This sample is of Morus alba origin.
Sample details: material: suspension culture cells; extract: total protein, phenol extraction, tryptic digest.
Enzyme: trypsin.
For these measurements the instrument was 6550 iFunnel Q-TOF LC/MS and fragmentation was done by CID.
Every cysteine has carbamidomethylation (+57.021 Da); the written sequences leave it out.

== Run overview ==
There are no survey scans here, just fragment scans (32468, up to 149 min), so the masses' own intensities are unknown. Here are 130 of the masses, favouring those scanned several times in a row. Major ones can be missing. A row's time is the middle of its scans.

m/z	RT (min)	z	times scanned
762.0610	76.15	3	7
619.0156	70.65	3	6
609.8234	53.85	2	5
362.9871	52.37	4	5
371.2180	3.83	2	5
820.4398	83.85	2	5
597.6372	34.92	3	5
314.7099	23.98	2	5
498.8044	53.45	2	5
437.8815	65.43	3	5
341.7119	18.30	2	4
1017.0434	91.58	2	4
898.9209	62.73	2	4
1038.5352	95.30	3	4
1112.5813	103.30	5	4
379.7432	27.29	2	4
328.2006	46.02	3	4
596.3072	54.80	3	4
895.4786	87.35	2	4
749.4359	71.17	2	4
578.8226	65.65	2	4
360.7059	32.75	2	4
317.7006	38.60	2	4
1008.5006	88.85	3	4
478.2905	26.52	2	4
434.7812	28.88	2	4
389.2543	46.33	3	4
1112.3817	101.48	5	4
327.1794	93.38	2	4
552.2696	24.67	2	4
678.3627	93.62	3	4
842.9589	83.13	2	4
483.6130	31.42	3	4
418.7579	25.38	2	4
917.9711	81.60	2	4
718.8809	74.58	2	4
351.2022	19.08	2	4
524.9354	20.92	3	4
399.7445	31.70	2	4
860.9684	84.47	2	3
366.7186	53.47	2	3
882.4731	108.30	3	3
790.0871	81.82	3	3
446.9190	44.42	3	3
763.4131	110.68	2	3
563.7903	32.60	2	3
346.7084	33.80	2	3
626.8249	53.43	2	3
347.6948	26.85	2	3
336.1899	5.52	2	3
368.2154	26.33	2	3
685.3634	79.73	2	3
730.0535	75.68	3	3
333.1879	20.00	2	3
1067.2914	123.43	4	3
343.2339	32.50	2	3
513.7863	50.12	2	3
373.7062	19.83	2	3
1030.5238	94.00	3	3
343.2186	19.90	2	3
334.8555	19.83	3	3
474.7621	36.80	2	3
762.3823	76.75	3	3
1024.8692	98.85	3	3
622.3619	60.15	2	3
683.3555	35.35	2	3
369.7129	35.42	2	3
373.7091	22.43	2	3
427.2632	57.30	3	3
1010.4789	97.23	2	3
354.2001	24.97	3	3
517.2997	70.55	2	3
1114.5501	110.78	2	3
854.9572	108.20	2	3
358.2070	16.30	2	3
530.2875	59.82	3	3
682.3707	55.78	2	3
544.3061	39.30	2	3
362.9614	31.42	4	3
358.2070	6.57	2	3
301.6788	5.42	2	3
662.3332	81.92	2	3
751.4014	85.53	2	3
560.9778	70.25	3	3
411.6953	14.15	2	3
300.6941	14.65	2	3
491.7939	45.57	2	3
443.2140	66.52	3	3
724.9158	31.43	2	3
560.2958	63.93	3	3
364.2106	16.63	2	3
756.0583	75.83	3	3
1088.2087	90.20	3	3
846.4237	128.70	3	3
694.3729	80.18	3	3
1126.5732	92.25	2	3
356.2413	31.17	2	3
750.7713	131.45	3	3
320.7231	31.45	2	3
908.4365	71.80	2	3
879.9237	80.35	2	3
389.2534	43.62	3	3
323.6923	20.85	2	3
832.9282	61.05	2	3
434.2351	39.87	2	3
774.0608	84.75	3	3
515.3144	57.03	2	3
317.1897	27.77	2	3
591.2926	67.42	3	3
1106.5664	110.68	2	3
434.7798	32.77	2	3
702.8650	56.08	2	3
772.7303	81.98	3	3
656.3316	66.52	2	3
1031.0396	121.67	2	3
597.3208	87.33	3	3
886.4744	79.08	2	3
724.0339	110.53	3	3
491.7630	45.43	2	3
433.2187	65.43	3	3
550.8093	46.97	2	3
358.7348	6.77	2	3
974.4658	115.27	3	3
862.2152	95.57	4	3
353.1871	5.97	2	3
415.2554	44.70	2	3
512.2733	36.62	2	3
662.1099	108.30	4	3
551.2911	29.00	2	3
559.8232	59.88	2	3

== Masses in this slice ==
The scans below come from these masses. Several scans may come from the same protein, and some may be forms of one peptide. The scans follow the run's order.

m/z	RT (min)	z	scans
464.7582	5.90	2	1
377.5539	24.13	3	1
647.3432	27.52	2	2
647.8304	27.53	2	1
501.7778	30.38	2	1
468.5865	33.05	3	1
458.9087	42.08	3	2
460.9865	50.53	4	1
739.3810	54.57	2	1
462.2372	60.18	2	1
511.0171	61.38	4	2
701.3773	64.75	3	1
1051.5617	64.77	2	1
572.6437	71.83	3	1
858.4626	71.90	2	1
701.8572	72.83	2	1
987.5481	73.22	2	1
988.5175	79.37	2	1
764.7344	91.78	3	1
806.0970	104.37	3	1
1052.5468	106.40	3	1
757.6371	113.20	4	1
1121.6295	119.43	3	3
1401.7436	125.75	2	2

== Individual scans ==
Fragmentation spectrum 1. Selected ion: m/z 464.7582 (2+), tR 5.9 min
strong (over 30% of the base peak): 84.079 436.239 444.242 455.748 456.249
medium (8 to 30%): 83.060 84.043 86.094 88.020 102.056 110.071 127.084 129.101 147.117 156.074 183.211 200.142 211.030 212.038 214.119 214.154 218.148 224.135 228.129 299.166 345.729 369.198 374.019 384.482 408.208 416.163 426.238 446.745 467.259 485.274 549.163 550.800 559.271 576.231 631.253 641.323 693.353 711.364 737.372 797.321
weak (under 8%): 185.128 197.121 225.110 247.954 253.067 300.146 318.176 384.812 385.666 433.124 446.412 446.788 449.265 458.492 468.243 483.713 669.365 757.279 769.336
Top hit: QIKDPEAK (90%)
Protein: Calreticulin (L484_004111, W9RAX3, Morus notabilis)
Fragment assignments: 218.15 y2; 444.24 y4; 559.27 y5; 485.27 b4; 711.36 b6; 129.10 y1-H2O; 426.24 y4-H2O; 669.37 y6-H2O; 467.26 b4-H2O; 468.24 b4-NH3; 693.35 b6-H2O; 214.15 a2; 455.75 p-H2O++; 456.25 p-NH3++; 84.04 E-H2O immonium; 86.09 L/I immonium; 102.06 E immonium

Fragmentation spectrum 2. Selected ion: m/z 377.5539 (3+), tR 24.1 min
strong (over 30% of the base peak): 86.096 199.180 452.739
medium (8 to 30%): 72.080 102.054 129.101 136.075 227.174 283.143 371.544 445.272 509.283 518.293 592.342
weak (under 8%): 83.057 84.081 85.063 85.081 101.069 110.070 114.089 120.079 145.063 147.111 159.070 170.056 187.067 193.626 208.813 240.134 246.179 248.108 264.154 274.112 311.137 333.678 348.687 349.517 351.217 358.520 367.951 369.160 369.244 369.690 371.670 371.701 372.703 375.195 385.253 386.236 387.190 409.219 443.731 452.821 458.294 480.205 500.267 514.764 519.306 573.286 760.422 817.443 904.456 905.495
Top hit: LISGELDQKK (99%)
Protein: Calreticulin (L484_004111, W9RAX3, Morus notabilis)
Fragment assignments: 147.11 y1; 518.29 y4; 760.42 y6; 817.44 y7; 409.22 y7++; 904.46 y8; 452.74 y8++; 509.28 y9++; 227.17 b2; 500.27 b5; 129.10 y1-H2O; 385.25 y3-H2O; 386.24 y3-NH3; 193.63 y3-NH3++; 371.70 y6-H2O++; 443.73 y8-H2O++; 199.18 a2; 371.54 p-H2O+++; 84.08 K-NH3 immonium; 86.10 L/I immonium; 101.07 Q immonium; 102.05 E immonium

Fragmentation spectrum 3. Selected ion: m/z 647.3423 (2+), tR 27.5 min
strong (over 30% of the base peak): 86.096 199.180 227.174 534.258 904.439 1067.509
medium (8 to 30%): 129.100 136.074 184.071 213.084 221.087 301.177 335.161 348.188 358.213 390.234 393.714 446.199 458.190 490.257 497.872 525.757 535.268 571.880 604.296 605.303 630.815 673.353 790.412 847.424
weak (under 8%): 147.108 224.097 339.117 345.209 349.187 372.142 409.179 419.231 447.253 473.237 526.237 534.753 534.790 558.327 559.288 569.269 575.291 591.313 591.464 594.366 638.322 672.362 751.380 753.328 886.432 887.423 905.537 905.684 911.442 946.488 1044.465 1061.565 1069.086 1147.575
Top hit: IIYGGSVNAANSK (99%)
Protein: Triosephosphate isomerase, cytosolic (L484_010743, W9S728, Morus notabilis)
Fragment assignments: 348.19 y3; 419.23 y4; 490.26 y5; 604.30 y6; 790.41 y8; 847.42 y9; 904.44 y10; 1067.51 y11; 534.26 y11++; 227.17 b2; 390.23 b3; 447.25 b4; 591.31 b6; 946.49 b10; 1147.58 b12; 473.24 y5-NH3; 886.43 y10-H2O; 887.42 y10-NH3; 672.36 b7-H2O; 199.18 a2; 86.10 L/I immonium; 136.07 Y immonium

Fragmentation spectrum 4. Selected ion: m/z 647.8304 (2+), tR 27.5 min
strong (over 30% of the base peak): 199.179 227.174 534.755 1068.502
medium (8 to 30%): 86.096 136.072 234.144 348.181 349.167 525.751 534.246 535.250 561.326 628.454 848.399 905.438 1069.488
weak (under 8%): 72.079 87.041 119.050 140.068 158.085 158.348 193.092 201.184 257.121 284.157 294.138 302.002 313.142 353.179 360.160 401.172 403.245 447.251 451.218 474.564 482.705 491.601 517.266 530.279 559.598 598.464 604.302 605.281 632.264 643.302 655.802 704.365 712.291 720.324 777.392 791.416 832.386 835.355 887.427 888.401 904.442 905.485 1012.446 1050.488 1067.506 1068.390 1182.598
Against scan 3, this peptide measures about 0.98 Da heavier. The peaks in common include scan 3's b2. Shifted by that mass, divided by the ion's charge: that scan's y3 to 349.17, y6 to 605.28, y9 to 848.40, y11 to 1068.50, y11++ to 534.76.
Top hit: IIYGGSVNAAN(deam)SK (60%); IIYGGSVN(deam)AANSK (25%)
Same sequence; the site is what is uncertain.
Protein: Triosephosphate isomerase, cytosolic (L484_010743, W9S728, Morus notabilis)
Fragment assignments (first sequence): 234.14 y2; 349.17 y3; 605.28 y6; 704.37 y7; 848.40 y9; 905.44 y10; 1068.50 y11; 534.76 y11++; 227.17 b2; 294.14 y6-H2O++; 887.43 y10-H2O; 888.40 y10-NH3; 1050.49 y11-H2O; 525.75 y11-H2O++; 199.18 a2; 257.12 NAA internal; 72.08 V immonium; 86.10 L/I immonium

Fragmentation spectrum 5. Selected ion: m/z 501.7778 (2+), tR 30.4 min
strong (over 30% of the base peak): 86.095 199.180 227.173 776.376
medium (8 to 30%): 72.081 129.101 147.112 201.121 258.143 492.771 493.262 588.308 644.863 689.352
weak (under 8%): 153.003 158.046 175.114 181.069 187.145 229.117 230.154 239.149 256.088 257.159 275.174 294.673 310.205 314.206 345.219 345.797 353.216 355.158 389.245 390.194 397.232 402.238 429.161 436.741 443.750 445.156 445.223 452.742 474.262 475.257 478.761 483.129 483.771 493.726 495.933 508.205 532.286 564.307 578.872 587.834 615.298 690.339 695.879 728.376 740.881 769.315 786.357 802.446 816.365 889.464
Against scan 2, this peptide measures about 128.10 Da lighter. The peaks in common include scan 2's b2 and y1. Moved by the same mass: scan 2's y4 to 390.19 (y3 here), y7 to 689.35 (y6 here).
Top hit: LISGELDQK (99%)
Protein: Calreticulin (L484_004111, W9RAX3, Morus notabilis)
Fragment assignments: 147.11 y1; 275.17 y2; 390.19 y3; 689.35 y6; 776.38 y7; 889.46 y8; 227.17 b2; 314.21 b3; 728.38 b7; 129.10 y1-H2O; 257.16 y2-H2O; 258.14 y2-NH3; 615.30 y5-NH3; 353.22 b4-H2O; 199.18 a2; 492.77 p-H2O++; 493.26 p-NH3++; 201.12 IS internal; 229.12 LD internal; 86.10 L/I immonium

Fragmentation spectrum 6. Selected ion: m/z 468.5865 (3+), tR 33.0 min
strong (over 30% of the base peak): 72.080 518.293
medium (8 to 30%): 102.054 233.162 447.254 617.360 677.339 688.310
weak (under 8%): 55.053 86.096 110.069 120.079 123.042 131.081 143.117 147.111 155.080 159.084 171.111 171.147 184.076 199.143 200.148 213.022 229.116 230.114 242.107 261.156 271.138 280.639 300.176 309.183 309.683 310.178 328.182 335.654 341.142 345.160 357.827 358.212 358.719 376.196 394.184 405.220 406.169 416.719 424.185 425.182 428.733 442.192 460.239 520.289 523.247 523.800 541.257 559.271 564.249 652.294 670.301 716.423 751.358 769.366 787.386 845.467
Top hit: EAGTTVEVVAAQTK (90%)
Protein: Triosephosphate isomerase, cytosolic (L484_010743, W9S728, Morus notabilis)
Fragment assignments: 147.11 y1; 447.25 y4; 518.29 y5; 617.36 y6; 309.18 y6++; 716.42 y7; 358.72 y7++; 845.47 y8; 559.27 b6; 688.31 b7; 787.39 b8; 358.21 y3-H2O; 300.18 y6-H2O++; 341.14 b4-H2O; 442.19 b5-H2O; 541.26 b6-H2O; 670.30 b7-H2O; 769.37 b8-H2O; 102.05 a1; 230.11 a3; 143.12 VA-CO internal; 171.11 VA internal; 171.15 VV-CO internal; 199.14 VV internal; 229.12 VE internal; 271.14 AAQ internal; 72.08 V immonium

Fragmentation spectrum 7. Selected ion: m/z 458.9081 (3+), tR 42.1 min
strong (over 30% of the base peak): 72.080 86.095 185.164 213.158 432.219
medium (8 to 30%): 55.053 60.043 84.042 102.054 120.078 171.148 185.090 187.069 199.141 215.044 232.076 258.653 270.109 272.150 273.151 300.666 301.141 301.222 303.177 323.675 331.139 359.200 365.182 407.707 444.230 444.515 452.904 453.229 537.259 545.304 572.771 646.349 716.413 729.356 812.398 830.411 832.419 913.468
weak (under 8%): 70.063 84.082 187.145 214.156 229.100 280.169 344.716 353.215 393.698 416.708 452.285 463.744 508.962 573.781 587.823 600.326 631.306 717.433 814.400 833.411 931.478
Top hit: VIACVGETLEQR (99%)
Protein: Triosephosphate isomerase, cytosolic (L484_010743, W9S728, Morus notabilis)
Fragment assignments: 303.18 y2; 432.22 y3; 545.30 y4; 273.15 y4++; 646.35 y5; 323.68 y5++; 832.42 y7; 416.71 y7++; 931.48 y8; 213.16 b2; 444.23 b4; 600.33 b6; 729.36 b7; 830.41 b8; 814.40 y7-H2O; 407.71 y7-H2O++; 913.47 y8-H2O; 537.26 y9-H2O++; 572.77 y10-H2O++; 812.40 b8-H2O; 185.16 a2; 452.90 p-H2O+++; 453.23 p-NH3+++; 187.07 GE internal; 232.08 AC internal; 331.14 ACV internal; 72.08 V immonium; 86.10 L/I immonium; 102.05 E immonium

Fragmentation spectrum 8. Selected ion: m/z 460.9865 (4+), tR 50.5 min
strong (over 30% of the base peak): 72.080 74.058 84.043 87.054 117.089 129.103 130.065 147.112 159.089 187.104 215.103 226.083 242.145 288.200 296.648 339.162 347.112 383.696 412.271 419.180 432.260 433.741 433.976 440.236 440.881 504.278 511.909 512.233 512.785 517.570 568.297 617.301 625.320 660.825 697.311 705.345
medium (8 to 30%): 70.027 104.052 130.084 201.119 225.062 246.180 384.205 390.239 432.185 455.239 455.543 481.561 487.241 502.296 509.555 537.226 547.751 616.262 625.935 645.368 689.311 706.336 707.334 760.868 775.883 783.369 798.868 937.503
Top hit: LRPDFHVAAQNCWVK (99%)
Protein: Triosephosphate isomerase, cytosolic (L484_010743, W9S728, Morus notabilis)
Fragment assignments: 147.11 y1; 246.18 y2; 432.26 y3; 296.65 y4++; 706.34 y5; 383.70 b6++; 504.28 b9++; 568.30 b10++; 625.32 b11++; 705.35 b12++; 129.10 y1-H2O; 130.08 y1-NH3; 689.31 y5-NH3; 384.21 FHV internal; 455.24 FHVA internal; 72.08 V immonium; 84.04 Q-NH3 immonium; 87.05 N immonium

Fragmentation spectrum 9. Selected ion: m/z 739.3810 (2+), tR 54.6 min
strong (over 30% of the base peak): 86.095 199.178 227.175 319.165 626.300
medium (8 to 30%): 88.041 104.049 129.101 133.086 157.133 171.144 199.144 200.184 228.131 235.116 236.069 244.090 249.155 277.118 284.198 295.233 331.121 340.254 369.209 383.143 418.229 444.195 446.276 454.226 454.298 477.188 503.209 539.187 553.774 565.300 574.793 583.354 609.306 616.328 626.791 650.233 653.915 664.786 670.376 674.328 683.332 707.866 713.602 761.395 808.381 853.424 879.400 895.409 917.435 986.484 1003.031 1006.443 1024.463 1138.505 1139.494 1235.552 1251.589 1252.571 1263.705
Top hit: LLLNESNEFVGDK (99%)
Protein: a variant or close relative of Triosephosphate isomerase, cytosolic (L484_010743, W9S728, Morus notabilis)
Fragment assignments: 319.17 y3; 418.23 y4; 565.30 y5; 808.38 y7; 895.41 y8; 1024.46 y9; 1138.51 y10; 1251.59 y11; 626.30 y11++; 227.18 b2; 340.25 b3; 454.30 b4; 583.35 b5; 670.38 b6; 129.10 y1-H2O; 1006.44 y9-H2O; 674.33 y12-NH3++; 199.18 a2; 277.12 EF internal; 86.10 L/I immonium

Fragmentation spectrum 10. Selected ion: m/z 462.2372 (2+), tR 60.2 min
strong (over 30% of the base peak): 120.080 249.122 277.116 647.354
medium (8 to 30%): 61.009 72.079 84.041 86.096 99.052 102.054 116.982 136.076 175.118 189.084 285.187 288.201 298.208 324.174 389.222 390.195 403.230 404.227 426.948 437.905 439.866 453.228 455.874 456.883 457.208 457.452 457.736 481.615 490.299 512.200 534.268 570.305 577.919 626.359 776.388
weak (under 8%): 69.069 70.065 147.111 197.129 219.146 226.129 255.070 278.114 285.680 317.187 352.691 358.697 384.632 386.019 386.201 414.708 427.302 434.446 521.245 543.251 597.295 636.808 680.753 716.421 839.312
Top hit: FELMDIR (99%)
Protein: Protein MEMO1 (L484_008520, W9RJB8, Morus notabilis)
Fragment assignments: 175.12 y1; 288.20 y2; 403.23 y3; 534.27 y4; 647.35 y5; 324.17 y5++; 776.39 y6; 277.12 b2; 390.20 b3; 521.25 b4; 386.20 y3-NH3; 249.12 a2; 453.23 p-H2O++; 86.10 L/I immonium; 102.05 E immonium; 120.08 F immonium

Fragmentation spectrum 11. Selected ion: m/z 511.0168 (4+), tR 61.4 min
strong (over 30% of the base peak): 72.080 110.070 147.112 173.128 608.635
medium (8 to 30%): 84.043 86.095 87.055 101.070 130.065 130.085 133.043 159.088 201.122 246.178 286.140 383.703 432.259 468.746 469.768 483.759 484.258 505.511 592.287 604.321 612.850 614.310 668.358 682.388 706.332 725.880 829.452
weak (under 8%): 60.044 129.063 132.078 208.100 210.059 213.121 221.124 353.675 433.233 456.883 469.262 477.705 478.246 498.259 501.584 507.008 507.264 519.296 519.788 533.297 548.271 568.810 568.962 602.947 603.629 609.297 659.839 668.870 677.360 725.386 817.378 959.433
Relative to scan 8, this peptide measures about 200.12 Da heavier. The peaks in common include that scan's y1, y2, y3 and y5. Moved by the same mass, divided by the ion's charge: that scan's b6++ to 483.76 (b8++ here), b10++ to 668.36 (b12++ here), b11++ to 725.39 (b13++ here).
Top hit: SLLRPDFHVAAQNCWVK (99%)
Protein: Triosephosphate isomerase, cytosolic (L484_010743, W9S728, Morus notabilis)
Fragment assignments: 147.11 y1; 246.18 y2; 432.26 y3; 592.29 y4; 706.33 y5; 614.31 y15+++; 201.12 b2; 682.39 b6; 829.45 b7; 483.76 b8++; 533.30 b9++; 568.81 b10++; 668.36 b12++; 725.39 b13++; 130.09 y1-NH3; 959.43 y8-NH3; 659.84 b12-NH3++; 60.04 a1; 173.13 a2; 72.08 V immonium; 84.04 Q-NH3 immonium; 86.10 L/I immonium; 87.06 N immonium; 101.07 Q immonium; 110.07 H immonium; 133.04 C(cam) immonium; 159.09 W immonium; 484.26 b8++ iso1

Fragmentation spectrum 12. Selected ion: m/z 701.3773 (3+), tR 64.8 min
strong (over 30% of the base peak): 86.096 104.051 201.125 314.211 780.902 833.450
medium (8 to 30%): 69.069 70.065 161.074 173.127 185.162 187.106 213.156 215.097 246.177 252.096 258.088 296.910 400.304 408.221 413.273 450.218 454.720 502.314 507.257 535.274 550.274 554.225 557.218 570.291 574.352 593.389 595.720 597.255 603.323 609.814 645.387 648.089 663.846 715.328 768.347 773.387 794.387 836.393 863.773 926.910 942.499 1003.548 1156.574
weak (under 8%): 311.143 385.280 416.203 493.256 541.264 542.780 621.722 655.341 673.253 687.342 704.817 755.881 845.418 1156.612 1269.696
Top hit: TVLVEPTSGNTGIGMASVAAVK (90%)
Protein: Cysteine synthase (L484_006185, W9QKD7, Morus notabilis)
Fragment assignments: 246.18 y2; 574.35 y6; 645.39 y7; 833.45 y9; 1003.55 y11; 780.90 y17++; 845.42 y18++; 201.13 b2; 413.27 b4; 1156.57 b12; 408.22 y9-H2O++; 942.50 y20-H2O++; 173.13 a2; 385.28 a4; 185.16 VL-CO internal; 187.11 SV internal; 213.16 VL internal; 70.07 P immonium; 86.10 L/I immonium; 104.05 M immonium

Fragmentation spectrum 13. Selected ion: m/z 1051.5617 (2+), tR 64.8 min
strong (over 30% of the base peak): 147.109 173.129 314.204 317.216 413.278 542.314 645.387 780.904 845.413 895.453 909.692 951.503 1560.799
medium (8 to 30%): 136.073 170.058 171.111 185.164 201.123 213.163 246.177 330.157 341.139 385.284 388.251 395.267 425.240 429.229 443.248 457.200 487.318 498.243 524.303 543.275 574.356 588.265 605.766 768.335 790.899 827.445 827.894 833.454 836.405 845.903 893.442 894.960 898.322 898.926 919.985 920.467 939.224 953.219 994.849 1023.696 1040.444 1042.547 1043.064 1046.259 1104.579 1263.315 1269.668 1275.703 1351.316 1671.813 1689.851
Same neutral mass as scan 12, in a different charge state and at about the same time. The peaks in common include that scan's b2, b4, y2, y6, y7, y9, y17++ and y18++.
Top hit: TVLVEPTSGNTGIGMASVAAVK (99%)
Protein: Cysteine synthase (L484_006185, W9QKD7, Morus notabilis)
Fragment assignments: 246.18 y2; 317.22 y3; 388.25 y4; 487.32 y5; 574.36 y6; 645.39 y7; 833.45 y9; 1560.80 y17; 780.90 y17++; 1689.85 y18; 845.41 y18++; 894.96 y19++; 951.50 y20++; 201.12 b2; 314.20 b3; 413.28 b4; 542.31 b5; 827.45 b8; 1269.67 b13; 1671.81 y18-H2O; 395.27 b4-H2O; 524.30 b5-H2O; 173.13 a2; 1042.55 p-H2O++; 1043.06 p-NH3++; 171.11 GI internal; 457.20 PTSGN internal

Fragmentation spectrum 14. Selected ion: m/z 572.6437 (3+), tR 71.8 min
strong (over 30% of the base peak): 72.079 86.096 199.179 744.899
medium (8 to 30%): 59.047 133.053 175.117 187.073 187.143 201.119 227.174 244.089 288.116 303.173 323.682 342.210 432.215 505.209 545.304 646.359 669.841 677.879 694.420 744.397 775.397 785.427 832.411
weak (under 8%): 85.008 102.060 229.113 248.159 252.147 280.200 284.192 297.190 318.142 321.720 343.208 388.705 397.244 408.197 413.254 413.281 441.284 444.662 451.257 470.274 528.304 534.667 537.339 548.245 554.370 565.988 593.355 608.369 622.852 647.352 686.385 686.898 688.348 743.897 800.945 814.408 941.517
Against scan 7, the neutral mass is about 341.21 Da heavier. The peaks in common include scan 7's y2, y3, y4, y5, y5++ and y7. Shifted by that mass: scan 7's b2 to 554.37 (b5 here), b4 to 785.43 (b7 here), b6 to 941.52 (b9 here).
Top hit: GLK(carb)VIACVGETLEQR (60%); (carb)-GLKVIACVGETLEQR (30%)
Same sequence; the site is what is uncertain.
Protein: Triosephosphate isomerase, cytosolic (L484_010743, W9S728, Morus notabilis)
Fragment assignments (first sequence): 175.12 y1; 303.17 y2; 432.22 y3; 545.30 y4; 646.36 y5; 323.68 y5++; 775.40 y6; 832.41 y7; 342.21 b3; 441.28 b4; 554.37 b5; 785.43 b7; 941.52 b9; 814.41 y7-H2O; 408.20 y7-NH3++; 537.34 b5-NH3; 608.37 b6-NH3; 413.28 a4; 288.12 GET internal; 72.08 V immonium; 86.10 L/I immonium

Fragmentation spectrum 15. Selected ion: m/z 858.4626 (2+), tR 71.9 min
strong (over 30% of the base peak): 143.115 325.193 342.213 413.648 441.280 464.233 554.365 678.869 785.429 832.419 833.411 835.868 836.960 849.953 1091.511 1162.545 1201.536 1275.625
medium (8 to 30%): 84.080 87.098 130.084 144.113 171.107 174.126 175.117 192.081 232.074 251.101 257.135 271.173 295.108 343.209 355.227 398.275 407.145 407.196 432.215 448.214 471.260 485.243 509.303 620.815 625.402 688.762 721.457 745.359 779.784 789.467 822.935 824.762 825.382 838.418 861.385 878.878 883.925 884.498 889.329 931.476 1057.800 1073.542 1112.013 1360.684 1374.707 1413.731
Top hit: (carb)-GLKVIACVGETLEQR (50%); GLK(carb)VIACVGETLEQR (40%)
Same sequence; the site is what is uncertain.
Protein: Triosephosphate isomerase, cytosolic (L484_010743, W9S728, Morus notabilis)
Fragment assignments (first sequence): 175.12 y1; 432.22 y3; 832.42 y7; 931.48 y8; 1091.51 y9; 1162.55 y10; 1275.63 y11; 1374.71 y12; 342.21 b3; 441.28 b4; 554.37 b5; 625.40 b6; 785.43 b7; 884.50 b8; 471.26 b9++; 1413.73 b13; 325.19 b3-NH3; 849.95 p-NH3++; 84.08 K-NH3 immonium

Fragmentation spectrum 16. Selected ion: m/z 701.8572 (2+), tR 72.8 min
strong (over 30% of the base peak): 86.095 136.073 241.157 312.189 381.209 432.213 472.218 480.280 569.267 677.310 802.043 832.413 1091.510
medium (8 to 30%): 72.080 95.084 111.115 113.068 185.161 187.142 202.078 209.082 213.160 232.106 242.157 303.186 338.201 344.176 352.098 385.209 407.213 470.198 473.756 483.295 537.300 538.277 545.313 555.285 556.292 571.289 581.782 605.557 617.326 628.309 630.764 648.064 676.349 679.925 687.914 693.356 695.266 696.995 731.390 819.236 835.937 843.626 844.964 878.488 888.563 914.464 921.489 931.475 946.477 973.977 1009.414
Against scan 7, the neutral mass is about 28.00 Da heavier. The peaks in common include that scan's y3, y4, y7 and y8. Moved by the same mass: scan 7's b2 to 241.16, b4 to 472.22, b6 to 628.31.
Top hit: (fo)-VIACVGETLEQR (90%)
Protein: Triosephosphate isomerase, cytosolic (L484_010743, W9S728, Morus notabilis)
Fragment assignments: 432.21 y3; 545.31 y4; 832.41 y7; 931.48 y8; 1091.51 y9; 581.78 y10++; 241.16 b2; 312.19 b3; 472.22 b4; 571.29 b5; 628.31 b6; 914.46 y8-NH3; 213.16 a2; 72.08 V immonium; 86.10 L/I immonium

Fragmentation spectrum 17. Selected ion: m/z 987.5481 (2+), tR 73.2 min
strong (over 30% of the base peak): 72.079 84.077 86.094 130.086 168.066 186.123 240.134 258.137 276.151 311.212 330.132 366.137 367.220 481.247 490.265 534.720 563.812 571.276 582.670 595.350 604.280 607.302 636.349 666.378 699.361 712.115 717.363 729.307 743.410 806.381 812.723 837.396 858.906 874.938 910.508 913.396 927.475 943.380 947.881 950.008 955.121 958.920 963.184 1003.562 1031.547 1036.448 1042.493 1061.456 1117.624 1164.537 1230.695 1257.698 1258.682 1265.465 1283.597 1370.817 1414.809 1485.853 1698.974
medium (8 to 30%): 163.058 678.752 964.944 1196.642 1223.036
Top hit: ILRPDATYTILIDNVEK (50%)
Protein: Calreticulin (L484_004111, W9RAX3, Morus notabilis), if the peptide is right
Fragment assignments: 276.15 y2; 604.28 y5; 717.36 y6; 595.35 b5; 666.38 b6; 1031.55 b9; 1257.70 b11; 1370.82 b12; 1485.85 b13; 743.41 b13++; 1698.97 b15; 130.09 y1-NH3; 699.36 y6-H2O; 563.81 b10-H2O++; 72.08 V immonium; 86.09 L/I immonium

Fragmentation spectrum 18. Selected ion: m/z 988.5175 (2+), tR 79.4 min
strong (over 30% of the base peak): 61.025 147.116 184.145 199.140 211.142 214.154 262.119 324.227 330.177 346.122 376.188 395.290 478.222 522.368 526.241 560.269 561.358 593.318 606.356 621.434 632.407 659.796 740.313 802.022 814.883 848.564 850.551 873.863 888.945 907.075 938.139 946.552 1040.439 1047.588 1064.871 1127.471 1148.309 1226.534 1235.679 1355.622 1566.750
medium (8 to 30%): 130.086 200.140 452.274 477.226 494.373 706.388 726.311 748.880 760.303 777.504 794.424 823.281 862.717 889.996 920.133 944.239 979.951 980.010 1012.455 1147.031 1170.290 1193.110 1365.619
Top hit: VVPILVGAVSAENEAMYGR isolated at M+1 (99%)
Protein: Protein MEMO1 (L484_008520, W9RJB8, Morus notabilis)
Fragment assignments: 526.24 y4; 726.31 y6; 1040.44 y9; 1127.47 y10; 1226.53 y11; 1566.75 y15; 888.95 y17++; 199.14 b2; 522.37 b5; 621.43 b6; 848.56 b9

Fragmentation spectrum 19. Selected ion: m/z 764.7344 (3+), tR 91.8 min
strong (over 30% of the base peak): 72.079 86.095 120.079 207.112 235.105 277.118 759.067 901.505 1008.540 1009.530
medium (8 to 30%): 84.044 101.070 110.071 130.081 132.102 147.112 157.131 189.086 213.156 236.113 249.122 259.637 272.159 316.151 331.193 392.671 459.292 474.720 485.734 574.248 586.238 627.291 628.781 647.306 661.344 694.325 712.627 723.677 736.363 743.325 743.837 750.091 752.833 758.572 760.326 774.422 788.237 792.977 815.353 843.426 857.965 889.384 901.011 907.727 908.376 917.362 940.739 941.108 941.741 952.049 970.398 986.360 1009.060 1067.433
Top hit: FENTSEALEAVTLLIDSKPSK (90%)
Protein: Nucleolar protein 58 (L484_010238, W9R469, Morus notabilis)
Fragment assignments: 147.11 y1; 331.19 y3; 459.29 y4; 661.34 y6; 774.42 y7; 792.98 y15++; 901.01 y17++; 1008.54 y19++; 277.12 b2; 249.12 a2; 759.07 p-NH3+++; 272.16 AVT internal; 316.15 IDS internal; 72.08 V immonium; 84.04 E-H2O immonium; 86.10 L/I immonium; 120.08 F immonium

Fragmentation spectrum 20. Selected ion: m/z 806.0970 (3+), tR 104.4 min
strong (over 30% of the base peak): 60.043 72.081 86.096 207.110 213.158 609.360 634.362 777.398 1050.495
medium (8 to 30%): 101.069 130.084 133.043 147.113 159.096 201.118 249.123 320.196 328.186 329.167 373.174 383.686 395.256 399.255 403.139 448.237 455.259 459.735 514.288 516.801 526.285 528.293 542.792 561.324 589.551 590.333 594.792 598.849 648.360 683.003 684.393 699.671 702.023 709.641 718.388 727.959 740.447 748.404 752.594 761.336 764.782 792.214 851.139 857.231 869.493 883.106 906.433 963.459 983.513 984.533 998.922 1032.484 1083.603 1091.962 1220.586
Top hit: VLDVSLLDEVIAVSGEESIETAK (99%)
Protein: Cysteine synthase (L484_006185, W9QKD7, Morus notabilis)
Fragment assignments: 147.11 y1; 448.24 y4; 561.32 y5; 648.36 y6; 777.40 y7; 906.43 y8; 963.46 y9; 1050.50 y10; 1220.59 y12; 213.16 b2; 328.19 b3; 514.29 b5; 740.45 b7; 984.53 b9; 1083.60 b10; 130.08 y1-NH3; 1032.48 y10-H2O; 609.36 b6-H2O; 373.17 VSGE internal; 72.08 V immonium; 86.10 L/I immonium

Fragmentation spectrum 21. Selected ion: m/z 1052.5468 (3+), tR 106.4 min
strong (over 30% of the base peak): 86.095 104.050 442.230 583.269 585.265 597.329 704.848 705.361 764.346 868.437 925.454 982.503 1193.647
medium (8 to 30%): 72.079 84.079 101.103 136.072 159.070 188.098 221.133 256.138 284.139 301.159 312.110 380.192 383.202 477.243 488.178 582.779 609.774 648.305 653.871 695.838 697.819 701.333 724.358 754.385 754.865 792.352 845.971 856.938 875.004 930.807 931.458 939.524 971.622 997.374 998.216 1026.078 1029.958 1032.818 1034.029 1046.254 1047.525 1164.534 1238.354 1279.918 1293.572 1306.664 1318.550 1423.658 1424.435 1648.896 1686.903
Top hit: KGGAYTGEISAEMLVNLDIPWVIIGHSER (90%)
Protein: Triosephosphate isomerase, cytosolic (L484_010743, W9S728, Morus notabilis)
Fragment assignments: 585.27 y5; 1193.65 y10; 597.33 y10++; 653.87 y11++; 1648.90 y14; 477.24 b5; 764.35 b8; 1164.53 b12; 582.78 b12++; 648.31 b13++; 704.85 b14++; 754.39 b15++; 925.45 b18++; 284.14 y5-H2O++; 695.84 b14-H2O++; 442.23 VNLD internal; 72.08 V immonium; 86.10 L/I immonium; 104.05 M immonium

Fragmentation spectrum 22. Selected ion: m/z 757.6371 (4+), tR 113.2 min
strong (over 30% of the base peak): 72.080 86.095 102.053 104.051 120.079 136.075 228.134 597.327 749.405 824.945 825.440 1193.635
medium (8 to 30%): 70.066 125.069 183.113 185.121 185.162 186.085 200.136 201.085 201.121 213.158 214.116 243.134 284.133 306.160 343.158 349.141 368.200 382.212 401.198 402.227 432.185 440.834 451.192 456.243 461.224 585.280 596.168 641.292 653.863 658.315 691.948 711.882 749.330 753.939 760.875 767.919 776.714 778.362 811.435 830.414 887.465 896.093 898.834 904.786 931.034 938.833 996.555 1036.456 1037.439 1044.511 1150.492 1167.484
Relative to scan 21, the neutral mass is about 128.10 Da lighter. Shared peaks include scan 21's y10, y10++ and y11++. Shifted by that mass: that scan's b12 to 1036.46 (b11 here).
Top hit: GGAYTGEISAEMLVNLDIPWVIIGHSER (90%)
Protein: Triosephosphate isomerase, cytosolic (L484_010743, W9S728, Morus notabilis)
Fragment assignments: 585.28 y5; 811.44 y7; 1193.64 y10; 597.33 y10++; 653.86 y11++; 767.92 y13++; 824.95 y14++; 931.03 y16++; 996.56 y17++; 186.09 b3; 1036.46 b11; 1167.48 b12; 284.13 y5-H2O++; 432.19 b5-H2O; 183.11 IS-H2O internal; 201.09 AE internal; 201.12 IS internal; 213.16 LV internal; 214.12 VN internal; 228.13 NL internal; 243.13 EI internal; 343.16 NLD internal; 456.24 NLDI internal; 70.07 P immonium; 72.08 V immonium; 86.10 L/I immonium; 104.05 M immonium; 136.08 Y immonium; 825.44 y14++ iso1

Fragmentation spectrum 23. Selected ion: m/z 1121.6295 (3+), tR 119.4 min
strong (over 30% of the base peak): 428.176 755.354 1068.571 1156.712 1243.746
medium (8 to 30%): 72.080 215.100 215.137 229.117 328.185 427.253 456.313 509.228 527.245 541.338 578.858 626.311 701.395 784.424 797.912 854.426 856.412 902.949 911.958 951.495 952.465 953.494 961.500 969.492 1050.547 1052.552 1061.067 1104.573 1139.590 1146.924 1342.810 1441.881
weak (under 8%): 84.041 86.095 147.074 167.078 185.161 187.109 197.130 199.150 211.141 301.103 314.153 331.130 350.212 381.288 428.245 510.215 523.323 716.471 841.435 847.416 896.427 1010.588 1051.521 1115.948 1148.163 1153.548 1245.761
Top hit: IVNTLNEGQVPSQDVVEVVVSPPFVFLPLVK (90%)
Protein: Triosephosphate isomerase, cytosolic (L484_010743, W9S728, Morus notabilis)
Fragment assignments: 456.31 y4; 716.47 y6; 1156.71 y10; 578.86 y10++; 1243.75 y11; 1342.81 y12; 1441.88 y13; 1148.16 y21++; 428.25 b4; 541.34 b5; 784.42 b7; 841.44 b8; 969.49 b9; 1068.57 b10; 523.32 b5-H2O; 951.50 b9-H2O; 952.47 b9-NH3; 1050.55 b10-H2O; 1051.52 b10-NH3; 185.16 a2; 1115.95 p-NH3+++; 187.11 VS internal; 197.13 VP internal; 215.14 TL internal; 229.12 VE internal; 328.19 VVE internal; 427.25 VVEV internal; 428.18 PSQD internal; 527.25 PSQDV internal; 626.31 PSQDVV internal; 72.08 V immonium; 86.10 L/I immonium

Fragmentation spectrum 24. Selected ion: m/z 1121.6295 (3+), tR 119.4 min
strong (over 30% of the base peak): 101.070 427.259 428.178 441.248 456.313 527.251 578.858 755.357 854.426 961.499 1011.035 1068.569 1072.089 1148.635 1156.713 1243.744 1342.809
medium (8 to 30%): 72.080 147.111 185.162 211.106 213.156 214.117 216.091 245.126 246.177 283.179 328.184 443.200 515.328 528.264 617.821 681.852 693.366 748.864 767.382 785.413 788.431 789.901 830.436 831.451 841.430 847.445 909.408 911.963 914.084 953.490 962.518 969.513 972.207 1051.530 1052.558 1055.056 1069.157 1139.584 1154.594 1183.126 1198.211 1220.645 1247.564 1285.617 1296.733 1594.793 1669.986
Same precursor as scan 23 and at about the same time. Shared peaks include that scan's b8, b9, b10, y4, y10, y10++, y11 and y12.
Top hit: IVNTLNEGQVPSQDVVEVVVSPPFVFLPLVK (90%)
Protein: Triosephosphate isomerase, cytosolic (L484_010743, W9S728, Morus notabilis)
Fragment assignments: 147.11 y1; 246.18 y2; 456.31 y4; 1156.71 y10; 578.86 y10++; 1243.74 y11; 1342.81 y12; 1669.99 y15; 213.16 b2; 841.43 b8; 969.51 b9; 1068.57 b10; 1594.79 b15; 767.38 b7-NH3; 1051.53 b10-NH3; 185.16 a2; 328.18 VVE internal; 428.18 PSQD internal; 441.25 PPFV internal; 72.08 V immonium; 101.07 Q immonium

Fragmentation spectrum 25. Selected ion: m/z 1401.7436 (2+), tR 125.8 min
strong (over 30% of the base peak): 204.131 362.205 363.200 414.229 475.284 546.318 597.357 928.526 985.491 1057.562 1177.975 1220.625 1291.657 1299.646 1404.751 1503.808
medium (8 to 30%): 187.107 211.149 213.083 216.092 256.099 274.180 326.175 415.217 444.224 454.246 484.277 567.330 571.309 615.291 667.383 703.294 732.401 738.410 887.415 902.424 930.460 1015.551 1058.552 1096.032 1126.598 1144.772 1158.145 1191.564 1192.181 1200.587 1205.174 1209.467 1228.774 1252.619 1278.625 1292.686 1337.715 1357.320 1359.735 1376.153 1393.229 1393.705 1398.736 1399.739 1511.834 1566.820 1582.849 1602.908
Top hit: AIAELVSDWTNVVLAYEPVWAIGTGK (98%)
Protein: Triosephosphate isomerase, cytosolic (L484_010743, W9S728, Morus notabilis)
Fragment assignments: 204.13 y2; 362.21 y4; 475.28 y5; 546.32 y6; 732.40 y7; 928.53 y9; 1057.56 y10; 1220.63 y11; 1291.66 y12; 1404.75 y13; 1503.81 y14; 1602.91 y15; 597.36 b6; 985.49 b9; 1200.59 b11; 1299.65 b12; 1398.74 b13; 1511.83 b14; 1582.85 b15; 187.11 y2-NH3; 1393.23 p-NH3++; 415.22 LVSD internal; 454.25 PVWA internal; 567.33 PVWAI internal; 1399.74 b13 iso1

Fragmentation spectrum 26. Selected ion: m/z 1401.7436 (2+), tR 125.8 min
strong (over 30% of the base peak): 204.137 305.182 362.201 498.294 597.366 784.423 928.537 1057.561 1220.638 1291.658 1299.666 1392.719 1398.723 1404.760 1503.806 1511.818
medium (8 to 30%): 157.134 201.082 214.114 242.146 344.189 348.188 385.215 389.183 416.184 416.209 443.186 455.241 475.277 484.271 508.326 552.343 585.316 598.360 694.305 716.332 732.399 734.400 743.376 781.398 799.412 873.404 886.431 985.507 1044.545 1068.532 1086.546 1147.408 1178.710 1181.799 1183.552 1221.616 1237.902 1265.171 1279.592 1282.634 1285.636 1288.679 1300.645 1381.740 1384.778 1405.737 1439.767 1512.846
The same precursor as scan 25 and at about the same time. Recurring here: that scan's y4, y7, y9, y10, y11, y12, y13 and y14.
Top hit: AIAELVSDWTNVVLAYEPVWAIGTGK (99%)
Protein: Triosephosphate isomerase, cytosolic (L484_010743, W9S728, Morus notabilis)
Fragment assignments: 204.14 y2; 305.18 y3; 362.20 y4; 732.40 y7; 928.54 y9; 1057.56 y10; 1220.64 y11; 1291.66 y12; 1404.76 y13; 1503.81 y14; 385.22 b4; 498.29 b5; 597.37 b6; 799.41 b8; 985.51 b9; 1086.55 b10; 1299.67 b12; 1398.72 b13; 1511.82 b14; 344.19 y4-H2O; 1265.17 y23-H2O++; 781.40 b8-H2O; 1068.53 b10-H2O; 1183.55 b11-NH3; 1282.63 b12-NH3; 157.13 a2; 1392.72 p-H2O++

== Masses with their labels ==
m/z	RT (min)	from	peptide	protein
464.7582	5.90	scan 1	QIKDPEAK	Calreticulin (W9RAX3)
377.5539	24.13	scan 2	LISGELDQKK	Calreticulin (W9RAX3)
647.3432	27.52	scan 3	IIYGGSVNAANSK	Triosephosphate isomerase, cytosolic (W9S728)
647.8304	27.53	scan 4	IIYGGSVNAAN(deam)SK (site uncertain)	Triosephosphate isomerase, cytosolic (W9S728)
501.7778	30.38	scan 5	LISGELDQK	Calreticulin (W9RAX3)
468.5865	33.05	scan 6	EAGTTVEVVAAQTK	Triosephosphate isomerase, cytosolic (W9S728)
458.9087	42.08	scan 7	VIACVGETLEQR	Triosephosphate isomerase, cytosolic (W9S728)
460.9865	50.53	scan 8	LRPDFHVAAQNCWVK	Triosephosphate isomerase, cytosolic (W9S728)
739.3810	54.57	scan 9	LLLNESNEFVGDK	a variant or close relative of Triosephosphate isomerase, cytosolic (W9S728)
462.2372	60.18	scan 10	FELMDIR	Protein MEMO1 (W9RJB8)
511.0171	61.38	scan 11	SLLRPDFHVAAQNCWVK	Triosephosphate isomerase, cytosolic (W9S728)
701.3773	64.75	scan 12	TVLVEPTSGNTGIGMASVAAVK	Cysteine synthase (W9QKD7)
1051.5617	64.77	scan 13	TVLVEPTSGNTGIGMASVAAVK	Cysteine synthase (W9QKD7)
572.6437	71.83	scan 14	GLK(carb)VIACVGETLEQR (site uncertain)	Triosephosphate isomerase, cytosolic (W9S728)
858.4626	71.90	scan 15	(carb)-GLKVIACVGETLEQR (site uncertain)	Triosephosphate isomerase, cytosolic (W9S728)
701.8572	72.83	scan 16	(fo)-VIACVGETLEQR	Triosephosphate isomerase, cytosolic (W9S728)
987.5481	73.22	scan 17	ILRPDATYTILIDNVEK (uncertain)	Calreticulin (W9RAX3), if the peptide is right
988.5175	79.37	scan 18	VVPILVGAVSAENEAMYGR isolated at M+1	Protein MEMO1 (W9RJB8)
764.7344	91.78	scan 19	FENTSEALEAVTLLIDSKPSK	Nucleolar protein 58 (W9R469)
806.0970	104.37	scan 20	VLDVSLLDEVIAVSGEESIETAK	Cysteine synthase (W9QKD7)
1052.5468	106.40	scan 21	KGGAYTGEISAEMLVNLDIPWVIIGHSER	Triosephosphate isomerase, cytosolic (W9S728)
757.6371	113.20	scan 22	GGAYTGEISAEMLVNLDIPWVIIGHSER	Triosephosphate isomerase, cytosolic (W9S728)
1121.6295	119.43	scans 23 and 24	IVNTLNEGQVPSQDVVEVVVSPPFVFLPLVK	Triosephosphate isomerase, cytosolic (W9S728)
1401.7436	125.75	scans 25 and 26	AIAELVSDWTNVVLAYEPVWAIGTGK	Triosephosphate isomerase, cytosolic (W9S728)

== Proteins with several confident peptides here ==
- Scans 1, 2 and 5: 3 peptides of Calreticulin (L484_004111, W9RAX3, Morus notabilis). These scans cover residues 118-127 and 213-220 of its 438 residues. Scan 17 may belong here too.
- Scans 3, 4, 6, 7, 8, 9, 11, 14, 15, 16, 21, 22, 23, 24, 25 and 26: 11 peptides of Triosephosphate isomerase, cytosolic (L484_010743, W9S728, Morus notabilis) or of its close relatives.
- Scans 10 and 18: 2 peptides of Protein MEMO1 (L484_008520, W9RJB8, Morus notabilis). These scans cover residues 825-831 and 857-875 of its 999 residues.
- Scans 12, 13 and 20: 2 peptides of Cysteine synthase (L484_006185, W9QKD7, Morus notabilis). These scans cover residues 47-68 and 167-189 of its 254 residues.